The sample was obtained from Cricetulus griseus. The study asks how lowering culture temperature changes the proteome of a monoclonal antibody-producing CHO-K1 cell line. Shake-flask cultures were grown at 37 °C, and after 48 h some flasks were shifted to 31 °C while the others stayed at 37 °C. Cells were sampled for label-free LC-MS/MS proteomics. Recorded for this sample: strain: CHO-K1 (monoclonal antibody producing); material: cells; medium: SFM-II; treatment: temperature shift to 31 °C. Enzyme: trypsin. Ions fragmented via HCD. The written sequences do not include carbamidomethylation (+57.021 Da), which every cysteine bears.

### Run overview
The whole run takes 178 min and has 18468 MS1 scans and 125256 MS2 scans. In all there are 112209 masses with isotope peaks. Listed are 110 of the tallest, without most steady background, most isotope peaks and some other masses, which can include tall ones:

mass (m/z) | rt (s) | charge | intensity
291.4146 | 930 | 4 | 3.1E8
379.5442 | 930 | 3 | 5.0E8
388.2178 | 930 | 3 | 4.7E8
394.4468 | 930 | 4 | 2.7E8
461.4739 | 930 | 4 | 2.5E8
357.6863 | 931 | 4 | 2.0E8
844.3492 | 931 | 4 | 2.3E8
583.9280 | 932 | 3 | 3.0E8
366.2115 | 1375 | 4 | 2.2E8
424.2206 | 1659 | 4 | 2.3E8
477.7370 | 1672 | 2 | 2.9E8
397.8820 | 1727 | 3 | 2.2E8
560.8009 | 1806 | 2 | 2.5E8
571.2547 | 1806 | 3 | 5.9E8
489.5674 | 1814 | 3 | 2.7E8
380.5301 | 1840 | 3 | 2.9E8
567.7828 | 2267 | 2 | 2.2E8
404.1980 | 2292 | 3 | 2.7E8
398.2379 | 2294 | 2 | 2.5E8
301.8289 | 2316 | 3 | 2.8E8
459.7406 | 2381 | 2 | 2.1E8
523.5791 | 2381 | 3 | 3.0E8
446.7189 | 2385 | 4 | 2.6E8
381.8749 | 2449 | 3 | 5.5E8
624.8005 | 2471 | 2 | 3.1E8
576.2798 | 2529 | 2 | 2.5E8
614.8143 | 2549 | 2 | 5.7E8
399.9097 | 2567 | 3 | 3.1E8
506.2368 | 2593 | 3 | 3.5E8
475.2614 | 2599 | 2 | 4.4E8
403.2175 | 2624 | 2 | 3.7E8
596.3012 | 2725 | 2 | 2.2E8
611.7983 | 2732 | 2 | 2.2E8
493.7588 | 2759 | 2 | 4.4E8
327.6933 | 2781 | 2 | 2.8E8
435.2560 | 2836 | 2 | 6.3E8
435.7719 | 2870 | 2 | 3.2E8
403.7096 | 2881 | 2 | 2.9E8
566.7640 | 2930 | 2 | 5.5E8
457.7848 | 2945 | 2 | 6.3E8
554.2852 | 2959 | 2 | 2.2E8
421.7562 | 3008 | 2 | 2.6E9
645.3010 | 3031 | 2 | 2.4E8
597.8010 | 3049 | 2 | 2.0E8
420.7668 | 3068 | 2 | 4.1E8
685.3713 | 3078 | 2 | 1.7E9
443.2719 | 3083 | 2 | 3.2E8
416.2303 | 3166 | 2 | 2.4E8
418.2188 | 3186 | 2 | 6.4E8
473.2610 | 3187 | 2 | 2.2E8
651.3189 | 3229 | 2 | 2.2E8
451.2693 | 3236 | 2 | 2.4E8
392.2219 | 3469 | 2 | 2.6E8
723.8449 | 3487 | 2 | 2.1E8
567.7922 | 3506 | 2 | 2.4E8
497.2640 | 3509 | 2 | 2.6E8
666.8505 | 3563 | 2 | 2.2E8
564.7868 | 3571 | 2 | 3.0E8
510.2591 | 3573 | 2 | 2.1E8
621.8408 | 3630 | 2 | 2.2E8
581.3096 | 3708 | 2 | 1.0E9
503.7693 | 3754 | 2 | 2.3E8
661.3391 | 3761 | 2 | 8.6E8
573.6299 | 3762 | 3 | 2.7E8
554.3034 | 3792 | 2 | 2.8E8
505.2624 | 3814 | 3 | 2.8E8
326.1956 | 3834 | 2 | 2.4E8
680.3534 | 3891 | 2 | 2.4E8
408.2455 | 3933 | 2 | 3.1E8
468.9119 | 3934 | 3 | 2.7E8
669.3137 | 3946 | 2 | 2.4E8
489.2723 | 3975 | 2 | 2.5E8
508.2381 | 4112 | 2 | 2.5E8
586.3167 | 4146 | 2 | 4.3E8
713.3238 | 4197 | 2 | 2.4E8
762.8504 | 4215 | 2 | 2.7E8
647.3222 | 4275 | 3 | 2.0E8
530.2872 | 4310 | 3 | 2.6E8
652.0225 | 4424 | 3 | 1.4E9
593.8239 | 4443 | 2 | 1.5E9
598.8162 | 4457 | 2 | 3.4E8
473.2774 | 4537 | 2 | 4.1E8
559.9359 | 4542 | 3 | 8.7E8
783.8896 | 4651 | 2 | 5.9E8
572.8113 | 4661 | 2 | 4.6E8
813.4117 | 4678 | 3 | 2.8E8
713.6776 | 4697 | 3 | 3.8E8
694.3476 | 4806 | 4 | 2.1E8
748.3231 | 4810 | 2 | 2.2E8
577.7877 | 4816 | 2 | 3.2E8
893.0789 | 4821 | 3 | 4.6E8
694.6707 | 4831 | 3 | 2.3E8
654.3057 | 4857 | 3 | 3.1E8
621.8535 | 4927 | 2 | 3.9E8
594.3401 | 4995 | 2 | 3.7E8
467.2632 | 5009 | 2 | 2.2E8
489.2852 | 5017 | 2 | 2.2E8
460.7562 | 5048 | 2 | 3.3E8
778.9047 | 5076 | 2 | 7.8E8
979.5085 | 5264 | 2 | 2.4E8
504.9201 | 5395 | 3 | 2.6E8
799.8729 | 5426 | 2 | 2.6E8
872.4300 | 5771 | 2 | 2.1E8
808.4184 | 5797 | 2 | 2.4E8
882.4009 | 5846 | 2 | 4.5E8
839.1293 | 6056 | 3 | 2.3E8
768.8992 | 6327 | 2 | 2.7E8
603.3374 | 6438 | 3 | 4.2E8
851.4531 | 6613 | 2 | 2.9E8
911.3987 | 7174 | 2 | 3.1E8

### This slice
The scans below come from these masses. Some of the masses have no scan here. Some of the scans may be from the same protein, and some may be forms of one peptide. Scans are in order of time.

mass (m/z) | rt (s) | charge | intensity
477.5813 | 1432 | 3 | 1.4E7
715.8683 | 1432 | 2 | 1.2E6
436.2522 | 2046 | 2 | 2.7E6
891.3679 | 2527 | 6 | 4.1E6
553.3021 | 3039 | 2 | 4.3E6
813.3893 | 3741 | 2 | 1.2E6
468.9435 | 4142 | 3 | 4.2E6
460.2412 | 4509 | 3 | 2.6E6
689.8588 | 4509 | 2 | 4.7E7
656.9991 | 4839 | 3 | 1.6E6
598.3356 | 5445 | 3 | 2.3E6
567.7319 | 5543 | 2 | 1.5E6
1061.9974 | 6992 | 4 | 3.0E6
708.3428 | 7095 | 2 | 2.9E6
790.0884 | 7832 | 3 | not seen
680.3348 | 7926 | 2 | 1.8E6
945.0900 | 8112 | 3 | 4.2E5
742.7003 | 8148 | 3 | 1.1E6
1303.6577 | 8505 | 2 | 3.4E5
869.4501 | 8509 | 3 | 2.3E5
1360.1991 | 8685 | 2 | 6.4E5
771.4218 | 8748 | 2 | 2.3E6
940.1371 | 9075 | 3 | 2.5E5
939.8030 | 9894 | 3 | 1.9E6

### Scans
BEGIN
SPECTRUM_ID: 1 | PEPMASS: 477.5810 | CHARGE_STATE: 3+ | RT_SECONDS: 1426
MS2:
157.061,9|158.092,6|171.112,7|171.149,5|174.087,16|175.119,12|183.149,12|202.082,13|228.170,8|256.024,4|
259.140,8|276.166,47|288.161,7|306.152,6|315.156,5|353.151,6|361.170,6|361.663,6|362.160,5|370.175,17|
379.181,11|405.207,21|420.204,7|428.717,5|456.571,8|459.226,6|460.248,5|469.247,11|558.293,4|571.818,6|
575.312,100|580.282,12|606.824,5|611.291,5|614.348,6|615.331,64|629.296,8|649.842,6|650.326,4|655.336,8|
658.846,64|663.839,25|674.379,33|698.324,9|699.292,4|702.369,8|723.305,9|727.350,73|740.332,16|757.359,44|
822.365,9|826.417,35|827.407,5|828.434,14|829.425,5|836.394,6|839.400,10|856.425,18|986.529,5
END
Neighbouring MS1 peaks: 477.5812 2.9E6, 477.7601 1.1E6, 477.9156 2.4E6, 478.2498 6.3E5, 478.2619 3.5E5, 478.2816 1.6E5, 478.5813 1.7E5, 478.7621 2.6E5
Proposed peptide: NSSRPSQVVAETR
Confidence in the match: very high
Annotated peaks: 575.312 = y5 | 615.331 = y11++ | 658.846 = y12++ | 276.166 = y2 | 757.359 = b7 | 674.379 = y6 | 405.207 = y3 | 856.425 = b8 | 370.175 = b7-H2O++ | 174.087 = a2 | 740.332 = b7-NH3 | 828.434 = a8 | 202.082 = b2 | 175.119 = y1 | 379.181 = b7++ | 469.247 = b9-H2O++ | 839.400 = b8-NH3 | 629.296 = b6 | 259.140 = y2-NH3 | 420.204 = b8-NH3++ | 171.112 = internal-VA | 288.161 = y5++ | 158.092 = y1-NH3 | 459.226 = y4-NH3 | 571.818 = y10++ | 649.842 = y12-H2O++ | 306.152 = b6-H2O++ | 986.529 = y9 | 611.291 = b6-H2O | 315.156 = b6++ | 606.824 = y11-NH3++ | 428.717 = b8++ | 650.326 = y12-NH3++ | 558.293 = y5-NH3

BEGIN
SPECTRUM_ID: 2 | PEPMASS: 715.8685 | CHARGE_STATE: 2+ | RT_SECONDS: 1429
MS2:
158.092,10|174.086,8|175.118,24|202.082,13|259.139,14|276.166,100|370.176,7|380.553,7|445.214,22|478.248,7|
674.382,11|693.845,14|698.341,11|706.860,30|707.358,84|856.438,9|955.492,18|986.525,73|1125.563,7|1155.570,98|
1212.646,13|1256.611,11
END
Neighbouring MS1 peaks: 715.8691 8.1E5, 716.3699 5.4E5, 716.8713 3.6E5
Same neutral mass as scan 1, at another charge and at about the same time. Recurring here: scan 1's b2, y1, y2, y6 and y9.
Proposed peptide: NSSRPSQVVAETR
Confidence in the match: very high
Annotated peaks: 276.166 = y2 | 1155.570 = b11 | 707.358 = prec-NH3++ | 986.525 = y9 | 706.860 = prec-H2O++ | 175.118 = y1 | 445.214 = b4 | 955.492 = b9 | 259.139 = y2-NH3 | 202.082 = b2 | 674.382 = y6 | 1256.611 = b12 | 158.092 = y1-NH3 | 174.086 = a2 | 478.248 = b9++ | 370.176 = b7-H2O++

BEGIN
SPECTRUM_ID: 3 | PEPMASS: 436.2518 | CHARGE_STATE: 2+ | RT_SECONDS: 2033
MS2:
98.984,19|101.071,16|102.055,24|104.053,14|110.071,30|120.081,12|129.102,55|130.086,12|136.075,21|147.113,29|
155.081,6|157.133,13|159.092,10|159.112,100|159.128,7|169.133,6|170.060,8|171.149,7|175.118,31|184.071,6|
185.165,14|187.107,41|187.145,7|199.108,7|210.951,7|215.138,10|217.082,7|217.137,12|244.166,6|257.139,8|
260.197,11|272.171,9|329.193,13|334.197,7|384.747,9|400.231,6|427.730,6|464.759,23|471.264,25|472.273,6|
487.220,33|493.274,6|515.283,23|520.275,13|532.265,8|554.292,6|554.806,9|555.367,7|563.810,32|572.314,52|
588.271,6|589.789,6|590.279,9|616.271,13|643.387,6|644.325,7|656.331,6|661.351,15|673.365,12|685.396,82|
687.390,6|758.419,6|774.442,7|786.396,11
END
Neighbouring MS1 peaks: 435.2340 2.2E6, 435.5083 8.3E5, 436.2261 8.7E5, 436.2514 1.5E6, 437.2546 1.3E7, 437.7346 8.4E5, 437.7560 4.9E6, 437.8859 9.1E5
Proposed peptide: SVLTAQPR
Confidence in the match: very high
Annotated peaks: 159.112 = a2 | 685.396 = y6 | 572.314 = y5 | 187.107 = b2 | 175.118 = y1 | 471.264 = y4 | 101.071 = immonium Q | 272.171 = y2 | 334.197 = y6-H2O++ | 472.273 = b5 | 400.231 = y3

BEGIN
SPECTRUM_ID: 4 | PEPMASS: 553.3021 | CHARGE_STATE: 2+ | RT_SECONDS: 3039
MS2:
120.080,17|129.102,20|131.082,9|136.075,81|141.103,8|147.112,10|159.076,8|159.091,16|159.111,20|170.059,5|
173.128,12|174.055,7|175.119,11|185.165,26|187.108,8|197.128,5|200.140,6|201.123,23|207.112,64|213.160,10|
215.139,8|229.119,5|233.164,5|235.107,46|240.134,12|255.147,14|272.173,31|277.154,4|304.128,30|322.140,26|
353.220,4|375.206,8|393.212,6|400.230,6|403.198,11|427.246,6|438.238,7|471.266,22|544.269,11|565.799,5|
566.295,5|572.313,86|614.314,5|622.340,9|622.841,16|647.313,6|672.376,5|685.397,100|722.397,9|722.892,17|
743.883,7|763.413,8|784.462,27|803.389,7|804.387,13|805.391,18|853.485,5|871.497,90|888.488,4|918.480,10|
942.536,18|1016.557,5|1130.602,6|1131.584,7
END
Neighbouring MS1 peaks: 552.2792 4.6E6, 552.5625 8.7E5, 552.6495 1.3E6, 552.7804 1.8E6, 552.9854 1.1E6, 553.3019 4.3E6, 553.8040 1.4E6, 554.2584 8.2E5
Against scan 3, the neutral mass is about 234.10 Da heavier. Shared peaks include scan 3's y1, y2, y3, y4, y5 and y6.
Proposed peptide: YASVLTAQPR
Confidence in the match: very high
Annotated peaks: 685.397 = y6 | 871.497 = y8 | 572.313 = y5 | 136.075 = immonium Y | 207.112 = a2 | 235.107 = b2 | 272.173 = y2 | 304.128 = b3-H2O | 784.462 = y7 | 322.140 = b3 | 185.165 = internal-VL-CO | 471.266 = y4 | 159.111 = internal-SV-CO | 942.536 = y9 | 255.147 = y2-NH3 | 175.119 = y1 | 403.198 = b4-H2O | 213.160 = internal-VL | 131.082 = internal-AS-CO | 159.076 = internal-AS | 187.108 = internal-SV | 215.139 = internal-LT | 400.230 = y3 | 427.246 = y8-H2O++ | 853.485 = y8-H2O | 197.128 = internal-LT-H2O

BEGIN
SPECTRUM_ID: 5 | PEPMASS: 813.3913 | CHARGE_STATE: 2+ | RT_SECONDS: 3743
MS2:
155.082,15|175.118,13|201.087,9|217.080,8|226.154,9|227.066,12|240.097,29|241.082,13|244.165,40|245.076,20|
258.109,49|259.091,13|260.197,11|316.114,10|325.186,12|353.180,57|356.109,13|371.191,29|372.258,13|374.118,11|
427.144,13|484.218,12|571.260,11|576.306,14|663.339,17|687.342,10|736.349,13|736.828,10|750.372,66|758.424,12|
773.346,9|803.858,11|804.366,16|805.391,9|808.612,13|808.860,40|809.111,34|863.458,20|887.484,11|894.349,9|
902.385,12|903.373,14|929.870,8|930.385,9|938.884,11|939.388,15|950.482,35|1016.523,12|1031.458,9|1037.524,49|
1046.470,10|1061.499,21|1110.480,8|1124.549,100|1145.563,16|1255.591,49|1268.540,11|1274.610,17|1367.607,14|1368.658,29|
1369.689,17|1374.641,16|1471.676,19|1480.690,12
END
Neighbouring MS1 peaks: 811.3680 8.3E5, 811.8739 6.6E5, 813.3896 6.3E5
Proposed peptide: EQLMSSSISSGSGSLR
Confidence in the match: very high
Annotated peaks: 1124.549 = y12 | 750.372 = y8 | 353.180 = b3-H2O | 1037.524 = y11 | 1255.591 = y13 | 258.109 = b2 | 950.482 = y10 | 240.097 = b2-H2O | 1368.658 = y14 | 371.191 = b3 | 863.458 = y9 | 663.339 = y7 | 576.306 = y6 | 241.082 = b2-NH3 | 175.118 = y1 | 484.218 = b4-H2O | 571.260 = b5-H2O

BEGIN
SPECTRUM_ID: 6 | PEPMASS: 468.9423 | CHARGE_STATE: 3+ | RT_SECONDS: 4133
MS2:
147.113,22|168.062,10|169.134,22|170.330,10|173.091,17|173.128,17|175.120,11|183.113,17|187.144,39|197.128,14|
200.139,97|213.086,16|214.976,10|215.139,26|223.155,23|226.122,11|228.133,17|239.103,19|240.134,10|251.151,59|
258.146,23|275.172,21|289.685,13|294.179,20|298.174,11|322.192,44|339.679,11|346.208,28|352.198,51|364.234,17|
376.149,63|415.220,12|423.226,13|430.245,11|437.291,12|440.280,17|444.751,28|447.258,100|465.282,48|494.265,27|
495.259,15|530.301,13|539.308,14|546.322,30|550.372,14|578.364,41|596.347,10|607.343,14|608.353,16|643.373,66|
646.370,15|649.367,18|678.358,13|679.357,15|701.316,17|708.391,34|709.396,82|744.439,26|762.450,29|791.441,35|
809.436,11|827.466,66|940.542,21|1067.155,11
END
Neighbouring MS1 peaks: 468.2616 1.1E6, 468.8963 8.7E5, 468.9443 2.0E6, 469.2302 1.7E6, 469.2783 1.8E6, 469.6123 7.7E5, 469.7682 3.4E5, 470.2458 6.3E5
Proposed peptide: ITIHLPSPVTAQK
Confidence in the match: very high
Annotated peaks: 447.258 = y4 | 827.466 = y8 | 643.373 = y6 | 251.151 = internal-IH | 352.198 = internal-TIH | 465.282 = b4 | 322.192 = y6++ | 578.364 = b5 | 187.144 = a2 | 546.322 = y5 | 762.450 = b7 | 346.208 = y3 | 744.439 = b7-H2O | 215.139 = b2 | 223.155 = internal-IH-CO | 258.146 = y2-NH3 | 147.113 = y1 | 275.172 = y2 | 940.542 = y9 | 364.234 = internal-IHL | 173.091 = internal-TA | 646.370 = y12++ | 539.308 = y10++ | 550.372 = a5 | 197.128 = b2-H2O | 289.685 = b5++ | 530.301 = y10-H2O++ | 809.436 = y8-H2O | 298.174 = internal-LPS

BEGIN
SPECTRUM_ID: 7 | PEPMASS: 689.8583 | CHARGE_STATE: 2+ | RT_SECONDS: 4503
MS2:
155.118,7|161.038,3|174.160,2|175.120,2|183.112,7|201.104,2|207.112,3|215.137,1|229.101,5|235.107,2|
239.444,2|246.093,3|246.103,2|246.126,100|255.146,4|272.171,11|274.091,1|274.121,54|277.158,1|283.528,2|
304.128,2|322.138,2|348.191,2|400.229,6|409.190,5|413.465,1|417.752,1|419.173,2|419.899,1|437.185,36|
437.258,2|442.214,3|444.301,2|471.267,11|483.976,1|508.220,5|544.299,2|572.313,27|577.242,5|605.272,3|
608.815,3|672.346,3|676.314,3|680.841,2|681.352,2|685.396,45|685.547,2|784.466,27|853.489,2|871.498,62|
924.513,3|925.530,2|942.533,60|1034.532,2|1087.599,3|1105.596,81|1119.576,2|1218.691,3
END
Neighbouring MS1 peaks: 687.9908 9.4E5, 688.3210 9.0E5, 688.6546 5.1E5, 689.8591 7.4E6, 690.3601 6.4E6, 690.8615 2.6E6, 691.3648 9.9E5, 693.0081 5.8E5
Relative to scan 4, the neutral mass is about 273.11 Da heavier. The peaks in common include that scan's y2, y3, y4, y5, y6, y7, y8 and y9. Moved by the same mass: scan 4's b2 to 508.220 (b4 here).
Proposed peptide: CLYASVLTAQPR
Confidence in the match: very high
Annotated peaks: 246.126 = a2 | 1105.596 = y10 | 871.498 = y8 | 942.533 = y9 | 274.121 = b2 | 685.396 = y6 | 437.185 = b3 | 572.313 = y5 | 784.466 = y7 | 471.267 = y4 | 272.171 = y2 | 400.229 = y3 | 508.220 = b4 | 409.190 = a3 | 577.242 = b5-H2O | 255.146 = y2-NH3 | 1218.691 = y11 | 676.314 = b6-H2O | 207.112 = internal-YA-CO | 235.107 = internal-YA | 304.128 = internal-YAS-H2O | 175.120 = y1 | 322.138 = internal-YAS | 681.352 = prec-NH3++ | 348.191 = internal-LYA | 544.299 = y10-H2O++ | 419.173 = b3-H2O | 853.489 = y8-H2O | 215.137 = internal-LT

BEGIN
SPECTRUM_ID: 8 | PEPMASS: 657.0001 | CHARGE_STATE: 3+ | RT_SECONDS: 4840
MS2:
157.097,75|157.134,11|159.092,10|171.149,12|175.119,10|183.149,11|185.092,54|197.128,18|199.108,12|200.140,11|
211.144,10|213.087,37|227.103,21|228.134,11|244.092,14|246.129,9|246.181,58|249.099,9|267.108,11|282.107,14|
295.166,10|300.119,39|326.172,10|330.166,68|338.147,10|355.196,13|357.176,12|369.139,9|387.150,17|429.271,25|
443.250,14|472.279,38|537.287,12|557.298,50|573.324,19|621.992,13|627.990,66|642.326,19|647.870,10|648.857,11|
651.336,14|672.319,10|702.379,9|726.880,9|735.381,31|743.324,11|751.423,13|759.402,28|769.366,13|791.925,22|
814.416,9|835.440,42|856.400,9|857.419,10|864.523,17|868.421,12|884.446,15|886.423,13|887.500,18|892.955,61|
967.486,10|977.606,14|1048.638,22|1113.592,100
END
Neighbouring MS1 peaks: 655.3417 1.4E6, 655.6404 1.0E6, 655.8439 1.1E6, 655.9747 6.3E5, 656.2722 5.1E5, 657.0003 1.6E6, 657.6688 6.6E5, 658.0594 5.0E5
Proposed peptide: SPDSLENIPEKWTPEVK
Confidence in the match: very high
Annotated peaks: 1113.592 = y9 | 157.097 = a2 | 330.166 = internal-SLE | 627.990 = y16+++ | 892.955 = y15++ | 246.181 = y2 | 185.092 = b2 | 557.298 = y9++ | 835.440 = y14++ | 300.119 = b3 | 472.279 = y4 | 213.087 = internal-PD | 735.381 = y12++ | 759.402 = y6 | 791.925 = y13++ | 227.103 = internal-PE | 573.324 = y5 | 642.326 = internal-PEKWT | 887.500 = y7 | 387.150 = b4 | 884.446 = y15-NH3++ | 282.107 = b3-H2O | 244.092 = internal-EN | 355.196 = internal-PEK | 357.176 = internal-LEN | 199.108 = internal-TP | 228.134 = internal-NI | 743.324 = b7 | 183.149 = internal-IP-CO | 200.140 = internal-NI-CO | 159.092 = immonium W | 326.172 = internal-PEV | 211.144 = internal-IP | 856.400 = b8 | 369.139 = b4-H2O

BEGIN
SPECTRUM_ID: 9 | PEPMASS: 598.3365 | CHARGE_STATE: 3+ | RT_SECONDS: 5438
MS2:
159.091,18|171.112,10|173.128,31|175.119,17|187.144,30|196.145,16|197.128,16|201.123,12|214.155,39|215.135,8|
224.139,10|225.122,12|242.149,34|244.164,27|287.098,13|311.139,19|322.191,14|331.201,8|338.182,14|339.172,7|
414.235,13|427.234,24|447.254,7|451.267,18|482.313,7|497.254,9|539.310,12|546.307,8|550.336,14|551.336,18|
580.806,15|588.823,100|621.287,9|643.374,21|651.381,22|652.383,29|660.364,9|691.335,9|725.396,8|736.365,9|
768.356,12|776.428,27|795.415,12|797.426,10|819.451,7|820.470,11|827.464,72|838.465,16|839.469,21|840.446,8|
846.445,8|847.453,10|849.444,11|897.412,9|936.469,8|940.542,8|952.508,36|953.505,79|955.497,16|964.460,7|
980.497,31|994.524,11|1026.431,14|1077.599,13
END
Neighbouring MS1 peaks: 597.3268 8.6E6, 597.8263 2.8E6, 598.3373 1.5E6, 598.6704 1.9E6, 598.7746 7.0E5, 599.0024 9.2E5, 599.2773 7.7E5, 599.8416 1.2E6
Compared with scan 6, the neutral mass is about 388.18 Da heavier. Recurring here: scan 6's y4, y6, y6++, y8 and y9.
Proposed peptide: LQM(ox)ITIHLPSPVTAQK
Confidence in the match: high
Annotated peaks: 827.464 = y8 | 214.155 = a2 | 242.149 = b2 | 776.428 = y14++ | 427.234 = b7++ | 643.374 = y6 | 322.191 = y6++ | 414.235 = y8++ | 1077.599 = y10 | 225.122 = b2-NH3 | 224.139 = b2-H2O | 940.542 = y9 | 447.254 = y4

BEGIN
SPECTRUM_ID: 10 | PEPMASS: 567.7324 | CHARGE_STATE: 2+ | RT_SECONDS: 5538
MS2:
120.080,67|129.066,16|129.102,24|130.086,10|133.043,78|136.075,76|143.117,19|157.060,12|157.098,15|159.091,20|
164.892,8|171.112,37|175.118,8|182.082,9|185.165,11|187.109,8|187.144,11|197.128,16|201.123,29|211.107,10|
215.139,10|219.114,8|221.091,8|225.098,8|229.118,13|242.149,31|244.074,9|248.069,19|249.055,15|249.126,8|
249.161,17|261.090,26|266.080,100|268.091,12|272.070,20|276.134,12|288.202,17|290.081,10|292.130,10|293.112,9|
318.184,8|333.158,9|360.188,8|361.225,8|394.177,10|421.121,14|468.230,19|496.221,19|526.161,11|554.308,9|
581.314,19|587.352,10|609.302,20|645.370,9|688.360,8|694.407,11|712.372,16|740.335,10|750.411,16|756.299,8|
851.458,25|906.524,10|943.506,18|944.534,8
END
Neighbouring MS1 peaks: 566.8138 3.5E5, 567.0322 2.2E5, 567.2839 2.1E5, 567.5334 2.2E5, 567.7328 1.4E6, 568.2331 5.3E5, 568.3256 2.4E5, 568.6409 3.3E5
Proposed peptide: IGAFGYMECS
Confidence in the match: very high
Annotated peaks: 266.080 = y2 | 133.043 = immonium C(cam) | 136.075 = immonium Y | 120.080 = immonium F | 171.112 = b2 | 242.149 = b3 | 609.302 = b6 | 143.117 = a2 | 248.069 = y2-H2O | 421.121 = internal-MEC | 276.134 = internal-GAF | 526.161 = y4 | 740.335 = b7

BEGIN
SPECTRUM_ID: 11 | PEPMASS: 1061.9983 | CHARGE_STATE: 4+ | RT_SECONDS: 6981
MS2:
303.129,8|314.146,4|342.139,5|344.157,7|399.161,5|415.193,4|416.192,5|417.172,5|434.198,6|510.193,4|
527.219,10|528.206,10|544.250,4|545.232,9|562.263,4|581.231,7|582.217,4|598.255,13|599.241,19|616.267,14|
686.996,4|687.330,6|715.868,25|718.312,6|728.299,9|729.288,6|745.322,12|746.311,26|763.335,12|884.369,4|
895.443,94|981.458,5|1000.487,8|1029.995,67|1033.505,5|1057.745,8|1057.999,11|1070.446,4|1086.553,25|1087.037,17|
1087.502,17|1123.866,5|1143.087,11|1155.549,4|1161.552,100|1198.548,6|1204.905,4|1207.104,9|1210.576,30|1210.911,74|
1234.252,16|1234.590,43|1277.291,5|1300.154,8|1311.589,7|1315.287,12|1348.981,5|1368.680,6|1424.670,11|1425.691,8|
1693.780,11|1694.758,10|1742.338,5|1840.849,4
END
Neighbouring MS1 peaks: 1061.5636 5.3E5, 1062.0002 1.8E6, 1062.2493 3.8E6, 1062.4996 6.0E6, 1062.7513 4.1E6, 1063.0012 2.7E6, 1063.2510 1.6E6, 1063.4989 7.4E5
Proposed peptide: SNTGGQAFPQCVFDHWQILPGDPFDNSSRPSQVVAETR
Confidence in the match: high
Annotated peaks: 1161.552 = y30+++ | 895.443 = y16++ | 1210.911 = y31+++ isotope | 1029.995 = y19++ | 1234.590 = y32+++ isotope | 1210.576 = y31+++ | 746.311 = b8-NH3 | 715.868 = y13++ | 599.241 = b7-NH3 | 1234.252 = y32+++ | 616.267 = b7 | 598.255 = b7-H2O | 745.322 = b8-H2O | 763.335 = b8 | 1057.999 = prec-NH3++++ isotope | 1143.087 = y21++ | 528.206 = b6-NH3 | 527.219 = b6-H2O | 545.232 = b6 | 1207.104 = y22++ | 1057.745 = prec-NH3++++ | 303.129 = b3 | 1300.154 = y23++ | 344.157 = internal-TGGQ | 1368.680 = y24++ | 687.330 = y19+++ isotope | 342.139 = b4-H2O | 417.172 = b5 | 981.458 = y18++ | 399.161 = b5-H2O | 314.146 = internal-GGQA | 686.996 = y19+++

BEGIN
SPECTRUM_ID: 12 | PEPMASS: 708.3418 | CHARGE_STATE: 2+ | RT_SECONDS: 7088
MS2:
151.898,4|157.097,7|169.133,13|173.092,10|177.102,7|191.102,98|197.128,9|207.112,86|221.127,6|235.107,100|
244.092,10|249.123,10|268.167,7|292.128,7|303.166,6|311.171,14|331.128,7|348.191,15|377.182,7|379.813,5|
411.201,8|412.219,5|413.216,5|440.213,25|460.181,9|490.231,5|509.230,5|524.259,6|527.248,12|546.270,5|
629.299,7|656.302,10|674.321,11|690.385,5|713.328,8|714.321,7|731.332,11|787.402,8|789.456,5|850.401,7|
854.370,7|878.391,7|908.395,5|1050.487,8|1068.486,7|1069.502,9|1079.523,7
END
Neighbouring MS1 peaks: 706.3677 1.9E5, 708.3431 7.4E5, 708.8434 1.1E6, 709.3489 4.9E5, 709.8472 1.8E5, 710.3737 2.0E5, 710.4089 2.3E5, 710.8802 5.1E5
Proposed peptide: AYLPVNESFGFTA
Confidence in the match: low
Annotated peaks: 235.107 = b2 | 191.102 = y2 | 207.112 = a2 | 440.213 = internal-PVNE | 348.191 = b3 | 311.171 = internal-PVN | 169.133 = internal-PV-CO | 527.248 = internal-PVNES | 244.092 = internal-NE | 249.123 = internal-FT | 173.092 = y2-H2O | 197.128 = internal-PV | 1050.487 = y10-H2O | 787.402 = b7 | 292.128 = internal-SFG | 1068.486 = y10 | 377.182 = y4-H2O | 854.370 = y8-H2O | 629.299 = y6 | 221.127 = internal-FT-CO | 524.259 = y5-H2O

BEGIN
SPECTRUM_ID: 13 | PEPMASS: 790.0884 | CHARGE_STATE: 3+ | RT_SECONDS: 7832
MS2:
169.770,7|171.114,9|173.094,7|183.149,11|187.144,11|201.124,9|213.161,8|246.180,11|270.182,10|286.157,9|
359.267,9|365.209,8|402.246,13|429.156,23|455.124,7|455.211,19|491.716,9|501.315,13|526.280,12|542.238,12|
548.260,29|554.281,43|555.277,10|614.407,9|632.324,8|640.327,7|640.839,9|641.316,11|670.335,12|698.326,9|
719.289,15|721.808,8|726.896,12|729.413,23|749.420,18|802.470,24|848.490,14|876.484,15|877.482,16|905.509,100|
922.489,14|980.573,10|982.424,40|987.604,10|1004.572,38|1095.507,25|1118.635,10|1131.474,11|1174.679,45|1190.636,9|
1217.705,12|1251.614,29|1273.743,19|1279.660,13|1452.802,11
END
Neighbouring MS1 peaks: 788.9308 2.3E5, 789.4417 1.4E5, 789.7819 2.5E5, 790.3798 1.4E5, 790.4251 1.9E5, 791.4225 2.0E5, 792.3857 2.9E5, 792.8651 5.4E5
Proposed peptide: PIEDVPCGNIVGLVGVDQFLVK
Confidence in the match: very high
Annotated peaks: 905.509 = y8 | 1174.679 = y11 | 554.281 = b5 | 982.424 = b9 | 1004.572 = y9 | 1251.614 = b12 | 1095.507 = b10 | 429.156 = internal-PCGN | 455.211 = b4 | 1273.743 = y12 | 749.420 = y6 | 848.490 = y7 | 542.238 = internal-PCGNI | 183.149 = a2 | 246.180 = y2 | 270.182 = internal-IVG | 171.114 = internal-GL | 359.267 = y3 | 213.161 = internal-IV

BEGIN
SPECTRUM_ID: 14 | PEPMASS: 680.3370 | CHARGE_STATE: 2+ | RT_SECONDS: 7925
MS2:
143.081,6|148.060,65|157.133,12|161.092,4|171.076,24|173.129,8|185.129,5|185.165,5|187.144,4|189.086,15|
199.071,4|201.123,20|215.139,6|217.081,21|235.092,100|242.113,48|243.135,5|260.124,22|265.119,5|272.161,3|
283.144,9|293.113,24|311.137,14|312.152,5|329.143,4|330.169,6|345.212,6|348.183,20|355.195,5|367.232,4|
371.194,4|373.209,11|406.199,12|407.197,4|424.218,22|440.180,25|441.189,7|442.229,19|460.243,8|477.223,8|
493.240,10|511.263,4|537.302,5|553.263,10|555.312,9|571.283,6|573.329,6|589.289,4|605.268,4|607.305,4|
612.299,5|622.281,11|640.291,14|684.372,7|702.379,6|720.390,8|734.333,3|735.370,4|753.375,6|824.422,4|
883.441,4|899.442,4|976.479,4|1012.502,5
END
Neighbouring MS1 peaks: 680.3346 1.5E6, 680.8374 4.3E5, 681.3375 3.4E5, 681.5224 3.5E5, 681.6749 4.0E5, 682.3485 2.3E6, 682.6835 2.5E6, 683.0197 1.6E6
Proposed peptide: STAISLFYELSE
Confidence in the match: very high
Annotated peaks: 235.092 = y2 | 148.060 = y1 | 242.113 = b3-H2O | 440.180 = internal-FYE | 171.076 = b2-H2O | 293.113 = internal-YE | 260.124 = b3 | 217.081 = y2-H2O | 201.123 = internal-IS | 348.183 = y3 | 442.229 = b5-H2O | 189.086 = b2 | 640.291 = y5 | 311.137 = internal-FY | 157.133 = internal-AI-CO | 406.199 = internal-YEL | 622.281 = y5-H2O | 373.209 = b4 | 553.263 = internal-LFYE | 555.312 = b6-H2O | 283.144 = internal-FY-CO | 173.129 = internal-IS-CO | 460.243 = b5 | 477.223 = y4 | 720.390 = b7 | 702.379 = b7-H2O | 345.212 = a4 | 215.139 = internal-EL-CO | 330.169 = y3-H2O | 573.329 = b6 | 243.135 = internal-EL | 265.119 = internal-YE-CO | 355.195 = b4-H2O | 185.129 = internal-AI | 1012.502 = b9 | 161.092 = a2 | 883.441 = b8 | 272.161 = internal-AIS

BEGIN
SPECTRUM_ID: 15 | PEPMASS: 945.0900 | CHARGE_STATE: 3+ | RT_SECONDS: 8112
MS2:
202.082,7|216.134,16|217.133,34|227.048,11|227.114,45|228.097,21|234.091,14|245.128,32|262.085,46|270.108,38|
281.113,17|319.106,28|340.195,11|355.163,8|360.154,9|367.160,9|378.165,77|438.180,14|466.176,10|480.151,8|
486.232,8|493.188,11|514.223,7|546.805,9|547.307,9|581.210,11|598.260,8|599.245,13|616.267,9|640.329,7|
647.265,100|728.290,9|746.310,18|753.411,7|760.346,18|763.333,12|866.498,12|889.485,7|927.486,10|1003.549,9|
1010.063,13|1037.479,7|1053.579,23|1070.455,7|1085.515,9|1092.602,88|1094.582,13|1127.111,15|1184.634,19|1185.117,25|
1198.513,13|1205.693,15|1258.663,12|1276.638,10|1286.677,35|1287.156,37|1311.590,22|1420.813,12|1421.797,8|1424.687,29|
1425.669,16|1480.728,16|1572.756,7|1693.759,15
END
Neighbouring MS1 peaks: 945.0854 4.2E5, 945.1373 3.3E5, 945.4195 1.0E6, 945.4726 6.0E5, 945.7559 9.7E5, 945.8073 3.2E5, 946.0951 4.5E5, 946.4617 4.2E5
Proposed peptide: SNTGGQAFPQCVFDHWQILPGDPFD
Confidence in the match: high
Annotated peaks: 647.265 = y6 | 378.165 = y3 | 270.108 = internal-PGD | 760.346 = y7 | 746.310 = b8-NH3 | 281.113 = y2 | 599.245 = b7-NH3 | 763.333 = b8 | 493.188 = y4 | 616.267 = b7 | 360.154 = b4 | 367.160 = internal-PGDP | 598.260 = b7-H2O | 202.082 = b2 | 1037.479 = b18++

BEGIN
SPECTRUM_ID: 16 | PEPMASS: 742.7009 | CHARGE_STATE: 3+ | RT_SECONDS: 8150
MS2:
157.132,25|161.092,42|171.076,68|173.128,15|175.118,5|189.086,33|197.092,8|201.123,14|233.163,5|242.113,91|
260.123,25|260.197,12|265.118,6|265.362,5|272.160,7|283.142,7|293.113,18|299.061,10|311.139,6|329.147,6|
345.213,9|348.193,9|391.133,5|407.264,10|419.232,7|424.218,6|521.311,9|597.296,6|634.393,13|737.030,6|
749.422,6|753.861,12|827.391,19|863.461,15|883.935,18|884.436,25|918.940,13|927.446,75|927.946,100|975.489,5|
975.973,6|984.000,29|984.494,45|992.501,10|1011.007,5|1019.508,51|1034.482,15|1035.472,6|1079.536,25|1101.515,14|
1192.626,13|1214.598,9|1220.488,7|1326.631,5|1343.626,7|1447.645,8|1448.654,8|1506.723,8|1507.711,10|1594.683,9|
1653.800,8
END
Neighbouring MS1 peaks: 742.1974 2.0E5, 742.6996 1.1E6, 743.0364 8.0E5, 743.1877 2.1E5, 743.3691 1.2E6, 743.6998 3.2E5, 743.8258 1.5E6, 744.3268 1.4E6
Relative to scan 14, the neutral mass is about 866.42 Da heavier. Recurring here: that scan's b2 and b3. Shifted by that mass: scan 14's y4 to 1343.626 (y11 here), y5 to 1506.723 (y12 here).
Proposed peptide: STAISLFYELSENDLNFIK with a sodium ion in place of a proton (+21.982 Da) (unlocalised)
Confidence in the match: high
Annotated peaks: 927.946 = y15++ isotope | 242.113 = b3-H2O | 927.446 = y15++ | 171.076 = b2-H2O | 1019.508 = y17++ | 984.494 = y16++ isotope | 161.092 = a2 | 189.086 = b2 | 984.000 = y16++ | 1079.536 = y9 | 260.123 = b3 | 884.436 = y14++ isotope | 827.391 = y13++ | 883.935 = y14++ | 863.461 = y7 | 1034.482 = b9 | 173.128 = internal-IS-CO | 201.123 = internal-IS | 634.393 = y5 | 1192.626 = y10 | 918.940 = y15-NH3++ | 260.197 = y2 | 753.861 = y12++ | 407.264 = y3 | 992.501 = y8 | 521.311 = y4 | 348.193 = internal-SLF | 1653.800 = y13 | 1506.723 = y12 | 283.142 = internal-FY-CO | 272.160 = internal-AIS | 1343.626 = y11 | 311.139 = internal-FY | 737.030 = prec-NH3+++ | 265.118 = internal-E(na)L | 749.422 = y6 | 1011.007 = y17-NH3++ | 1326.631 = y11-NH3 | 975.489 = y8-NH3

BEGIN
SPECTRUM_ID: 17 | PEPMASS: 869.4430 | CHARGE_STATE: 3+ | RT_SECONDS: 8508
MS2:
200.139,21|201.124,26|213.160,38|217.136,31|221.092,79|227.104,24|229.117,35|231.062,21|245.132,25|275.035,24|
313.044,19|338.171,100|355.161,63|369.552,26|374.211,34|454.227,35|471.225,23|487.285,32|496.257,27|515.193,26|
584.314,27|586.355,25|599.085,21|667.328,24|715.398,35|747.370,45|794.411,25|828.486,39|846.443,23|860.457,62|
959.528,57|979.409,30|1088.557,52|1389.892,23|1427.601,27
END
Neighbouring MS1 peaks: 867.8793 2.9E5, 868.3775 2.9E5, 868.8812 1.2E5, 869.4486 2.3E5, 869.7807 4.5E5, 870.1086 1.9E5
Proposed peptide: LMEPIYLVEIQCPEQVVGGIYGV
Confidence in the match: high
Annotated peaks: 338.171 = y3 | 355.161 = internal-PEQ | 860.457 = b7 | 959.528 = b8 | 1088.557 = b9 | 747.370 = b6 | 715.398 = internal-PIYLVE | 454.227 = internal-PEQV | 217.136 = a2 | 584.314 = b5 | 515.193 = internal-QCPE | 586.355 = internal-PIYLV | 245.132 = b2 | 471.225 = b4

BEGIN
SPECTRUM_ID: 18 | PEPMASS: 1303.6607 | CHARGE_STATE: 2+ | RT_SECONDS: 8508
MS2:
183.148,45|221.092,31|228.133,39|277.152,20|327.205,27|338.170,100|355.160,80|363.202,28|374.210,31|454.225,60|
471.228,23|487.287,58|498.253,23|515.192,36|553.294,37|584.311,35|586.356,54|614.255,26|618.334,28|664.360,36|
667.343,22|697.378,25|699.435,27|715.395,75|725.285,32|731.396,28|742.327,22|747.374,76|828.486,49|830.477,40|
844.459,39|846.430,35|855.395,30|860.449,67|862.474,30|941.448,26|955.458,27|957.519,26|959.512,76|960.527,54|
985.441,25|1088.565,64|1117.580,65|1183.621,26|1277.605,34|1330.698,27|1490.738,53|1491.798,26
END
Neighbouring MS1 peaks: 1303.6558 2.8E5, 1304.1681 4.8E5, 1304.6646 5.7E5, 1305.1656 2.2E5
Same neutral mass as scan 17, in a different charge state and at about the same time. Recurring here: that scan's b4, b5, b6, b7, b8, b9 and y3.
Proposed peptide: LMEPIYLVEIQCPEQVVGGIYGV
Confidence in the match: high
Annotated peaks: 338.170 = y3 | 355.160 = internal-PEQ | 747.374 = b6 | 959.512 = b8 | 715.395 = internal-PIYLVE | 860.449 = b7 | 1117.580 = y11 | 1088.565 = b9 | 454.225 = internal-PEQV | 487.287 = internal-PIYL | 586.356 = internal-PIYLV | 228.133 = internal-GGI | 553.294 = internal-PEQVV | 664.360 = y7 | 515.192 = internal-QCPE | 584.311 = b5 | 1277.605 = y12 | 1183.621 = b10-H2O | 471.228 = b4

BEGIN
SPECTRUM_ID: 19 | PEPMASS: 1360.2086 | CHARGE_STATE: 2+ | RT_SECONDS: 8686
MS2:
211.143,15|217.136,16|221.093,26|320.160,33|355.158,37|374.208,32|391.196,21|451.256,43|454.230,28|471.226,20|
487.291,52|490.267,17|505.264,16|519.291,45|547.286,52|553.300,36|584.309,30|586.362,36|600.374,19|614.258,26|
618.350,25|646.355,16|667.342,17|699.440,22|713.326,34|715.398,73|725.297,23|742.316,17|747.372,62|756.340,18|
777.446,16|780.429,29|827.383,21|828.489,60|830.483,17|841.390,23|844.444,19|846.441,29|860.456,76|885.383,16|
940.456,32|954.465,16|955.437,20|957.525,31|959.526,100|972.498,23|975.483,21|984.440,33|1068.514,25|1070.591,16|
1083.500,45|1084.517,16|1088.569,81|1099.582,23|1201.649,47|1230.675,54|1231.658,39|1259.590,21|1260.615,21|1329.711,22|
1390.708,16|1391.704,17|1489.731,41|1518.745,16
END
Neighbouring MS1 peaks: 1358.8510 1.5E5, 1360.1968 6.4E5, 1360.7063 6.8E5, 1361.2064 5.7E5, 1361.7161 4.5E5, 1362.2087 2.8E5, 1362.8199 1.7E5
Relative to scan 17, this peptide measures about 113.10 Da heavier. Shared peaks include scan 17's b4, b5, b6, b7, b8 and b9. Shifted by that mass: that scan's y3 to 451.256 (y4 here).
Proposed peptide: LMEPIYLVEIQCPEQVVGGIYGVL
Confidence in the match: high
Annotated peaks: 959.526 = b8 | 1088.569 = b9 | 860.456 = b7 | 715.398 = internal-PIYLVE | 747.372 = b6 | 1230.675 = y12 | 487.291 = internal-PIYL | 1201.649 = b10 | 451.256 = y4 | 1489.731 = b12 | 355.158 = internal-PEQ | 586.362 = internal-PIYLV | 553.300 = internal-PEQVV | 320.160 = internal-YGV | 374.208 = internal-PIY | 584.309 = b5 | 454.230 = internal-PEQV | 1329.711 = b11 | 391.196 = internal-GGIY | 471.226 = b4 | 1391.704 = y13 isotope | 777.446 = y8 | 1518.745 = y14 | 217.136 = a2 | 1390.708 = y13 | 505.264 = internal-YLVE

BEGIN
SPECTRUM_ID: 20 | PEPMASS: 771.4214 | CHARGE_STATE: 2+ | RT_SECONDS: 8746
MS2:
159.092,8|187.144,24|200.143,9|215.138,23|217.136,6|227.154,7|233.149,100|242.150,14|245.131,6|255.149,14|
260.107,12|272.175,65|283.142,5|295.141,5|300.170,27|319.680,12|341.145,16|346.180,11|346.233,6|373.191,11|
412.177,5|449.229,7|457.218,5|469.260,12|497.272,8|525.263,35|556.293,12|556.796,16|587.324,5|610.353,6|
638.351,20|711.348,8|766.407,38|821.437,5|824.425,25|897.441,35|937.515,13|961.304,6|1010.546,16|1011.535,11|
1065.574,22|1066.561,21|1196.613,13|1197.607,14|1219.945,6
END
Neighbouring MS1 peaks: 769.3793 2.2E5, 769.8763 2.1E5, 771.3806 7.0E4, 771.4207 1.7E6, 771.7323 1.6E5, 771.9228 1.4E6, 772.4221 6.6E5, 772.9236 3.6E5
Proposed peptide: WLPAGDALLQMITI
Confidence in the match: very high
Annotated peaks: 233.149 = y2 | 272.175 = a2 | 525.263 = internal-PAGDAL | 300.170 = b2 | 824.425 = b8 | 215.138 = y2-H2O | 1065.574 = b10 | 341.145 = internal-PAGD | 1197.607 = b11 isotope | 242.150 = internal-LQ | 1196.613 = b11 | 937.515 = b9 | 260.107 = internal-QM | 373.191 = internal-LQM | 346.180 = internal-MIT | 711.348 = b7 | 159.092 = immonium W | 245.131 = internal-MI | 346.233 = y3 | 217.136 = internal-MI-CO | 587.324 = y5-H2O

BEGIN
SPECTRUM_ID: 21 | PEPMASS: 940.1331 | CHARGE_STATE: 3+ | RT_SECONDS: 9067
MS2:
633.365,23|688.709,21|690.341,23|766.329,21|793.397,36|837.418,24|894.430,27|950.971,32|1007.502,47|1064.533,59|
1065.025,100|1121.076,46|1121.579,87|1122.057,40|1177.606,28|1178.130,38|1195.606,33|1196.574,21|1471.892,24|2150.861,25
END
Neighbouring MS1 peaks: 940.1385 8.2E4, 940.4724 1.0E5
Proposed peptide: DGSGFLINLIDSPGHVDFSSEVTAALR with an M+1 precursor
Confidence in the match: low
Close rivals: DGSGFLIN(deam)LIDSPGHVDFSSEVTAALR [very low]
Annotated peaks for the leading candidate: 1065.025 = y20++ isotope | 1121.579 = y21++ isotope | 1064.533 = y20++ | 1007.502 = y19++ | 1121.076 = y21++ | 793.397 = y15++ | 1195.606 = y11 | 950.971 = y18++ | 1177.606 = y22++ | 894.430 = y17++ | 690.341 = b7

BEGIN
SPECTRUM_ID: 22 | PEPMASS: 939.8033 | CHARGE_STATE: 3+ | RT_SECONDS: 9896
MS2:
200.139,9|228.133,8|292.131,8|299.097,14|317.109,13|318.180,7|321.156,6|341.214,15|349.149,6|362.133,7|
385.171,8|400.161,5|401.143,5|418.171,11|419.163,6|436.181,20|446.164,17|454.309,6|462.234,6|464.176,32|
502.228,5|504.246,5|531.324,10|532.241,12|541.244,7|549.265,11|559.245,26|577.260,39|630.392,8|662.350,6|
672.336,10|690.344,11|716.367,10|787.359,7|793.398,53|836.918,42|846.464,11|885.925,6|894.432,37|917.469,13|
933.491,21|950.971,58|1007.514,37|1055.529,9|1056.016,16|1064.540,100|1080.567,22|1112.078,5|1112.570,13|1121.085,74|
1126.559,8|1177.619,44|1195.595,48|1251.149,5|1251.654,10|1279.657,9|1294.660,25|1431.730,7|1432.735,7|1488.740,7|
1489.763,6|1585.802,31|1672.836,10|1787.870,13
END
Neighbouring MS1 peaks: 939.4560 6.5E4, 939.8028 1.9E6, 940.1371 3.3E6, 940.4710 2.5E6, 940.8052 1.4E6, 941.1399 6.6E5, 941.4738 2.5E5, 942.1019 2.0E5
Proposed peptide: DGSGFLINLIDSPGHVDFSSEVTAALR
Confidence in the match: very high
Annotated peaks: 1064.540 = y20++ | 1121.085 = y21++ | 950.971 = y18++ | 793.398 = y15++ | 1195.595 = y11 | 1177.619 = y22++ | 836.918 = y16++ | 577.260 = b6 | 1007.514 = y19++ | 894.432 = y17++ | 464.176 = b5 | 1585.802 = y15 | 559.245 = b6-H2O | 1294.660 = y12 | 1080.567 = y10 | 933.491 = y9 | 436.181 = a5 | 446.164 = b5-H2O | 1056.016 = y20-NH3++ | 299.097 = b4-H2O | 1787.870 = y17 | 1112.570 = y21-NH3++ | 917.469 = b9 | 317.109 = b4 | 549.265 = a6 | 690.344 = b7 | 846.464 = y8 | 531.324 = y5 | 1251.654 = y23++ isotope | 672.336 = b7-H2O | 1672.836 = y16 | 716.367 = y13++ | 1055.529 = y20-H2O++ | 200.139 = internal-IN-CO | 1279.657 = y24++ | 630.392 = y6 | 228.133 = internal-IN | 318.180 = internal-GFL | 1488.740 = y14 | 1432.735 = y13 isotope | 787.359 = b8-NH3 | 1431.730 = y13 | 885.925 = y17-NH3++ | 662.350 = a7 | 349.149 = internal-GSGF | 1251.149 = y23++ | 1112.078 = y21-H2O++

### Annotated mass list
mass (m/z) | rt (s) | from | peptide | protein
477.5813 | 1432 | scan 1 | NSSRPSQVVAETR | a variant or close relative of EEF2
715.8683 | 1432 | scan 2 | NSSRPSQVVAETR | a variant or close relative of EEF2
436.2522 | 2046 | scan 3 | SVLTAQPR | EEF2
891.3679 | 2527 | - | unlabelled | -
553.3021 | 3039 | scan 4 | YASVLTAQPR | EEF2
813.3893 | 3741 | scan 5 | EQLMSSSISSGSGSLR | Dlg1
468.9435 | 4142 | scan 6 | ITIHLPSPVTAQK | EEF2
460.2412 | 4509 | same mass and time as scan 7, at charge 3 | CLYASVLTAQPR | EEF2
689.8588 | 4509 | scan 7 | CLYASVLTAQPR | EEF2
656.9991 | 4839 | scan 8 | SPDSLENIPEKWTPEVK | Transforming protein RhoA-like protein (A0A061I739)
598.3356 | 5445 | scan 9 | LQM(ox)ITIHLPSPVTAQK | EEF2
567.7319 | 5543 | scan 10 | IGAFGYMECS | Transforming protein RhoA-like protein (A0A061I739)
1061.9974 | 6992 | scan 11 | SNTGGQAFPQCVFDHWQILPGDPFDNSSRPSQVVAETR | a variant or close relative of EEF2
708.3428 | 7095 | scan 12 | AYLPVNESFGFTA (uncertain) | EEF2, if the peptide is right
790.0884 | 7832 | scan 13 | PIEDVPCGNIVGLVGVDQFLVK | EEF2
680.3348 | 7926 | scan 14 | STAISLFYELSE | EEF2
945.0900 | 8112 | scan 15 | SNTGGQAFPQCVFDHWQILPGDPFD | EEF2
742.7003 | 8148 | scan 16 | STAISLFYELSENDLNFIK plus a sodium ion in place of a proton (+21.982 Da), site not determined | EEF2
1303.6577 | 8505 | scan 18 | LMEPIYLVEIQCPEQVVGGIYGV | EEF2
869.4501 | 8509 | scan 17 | LMEPIYLVEIQCPEQVVGGIYGV | EEF2
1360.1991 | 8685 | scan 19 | LMEPIYLVEIQCPEQVVGGIYGVL | EEF2
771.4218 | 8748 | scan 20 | WLPAGDALLQMITI | EEF2
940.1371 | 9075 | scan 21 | DGSGFLINLIDSPGHVDFSSEVTAALR with an M+1 precursor (uncertain) | EEF2
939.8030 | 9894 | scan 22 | DGSGFLINLIDSPGHVDFSSEVTAALR | EEF2

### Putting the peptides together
- Scans 1, 2, 3, 4, 6, 7, 9, 11, 13, 14, 15, 16, 17, 18, 19, 20, 21 and 22: 15 peptides of Elongation factor 2 (EEF2, P09445) or of its close relatives. Scan 12 may belong here too.
- Scans 8 and 10: 2 peptides of Transforming protein RhoA-like protein (H671_4g12612, A0A061I739). These scans cover residues 113-129 and 176-185 of its 218 residues.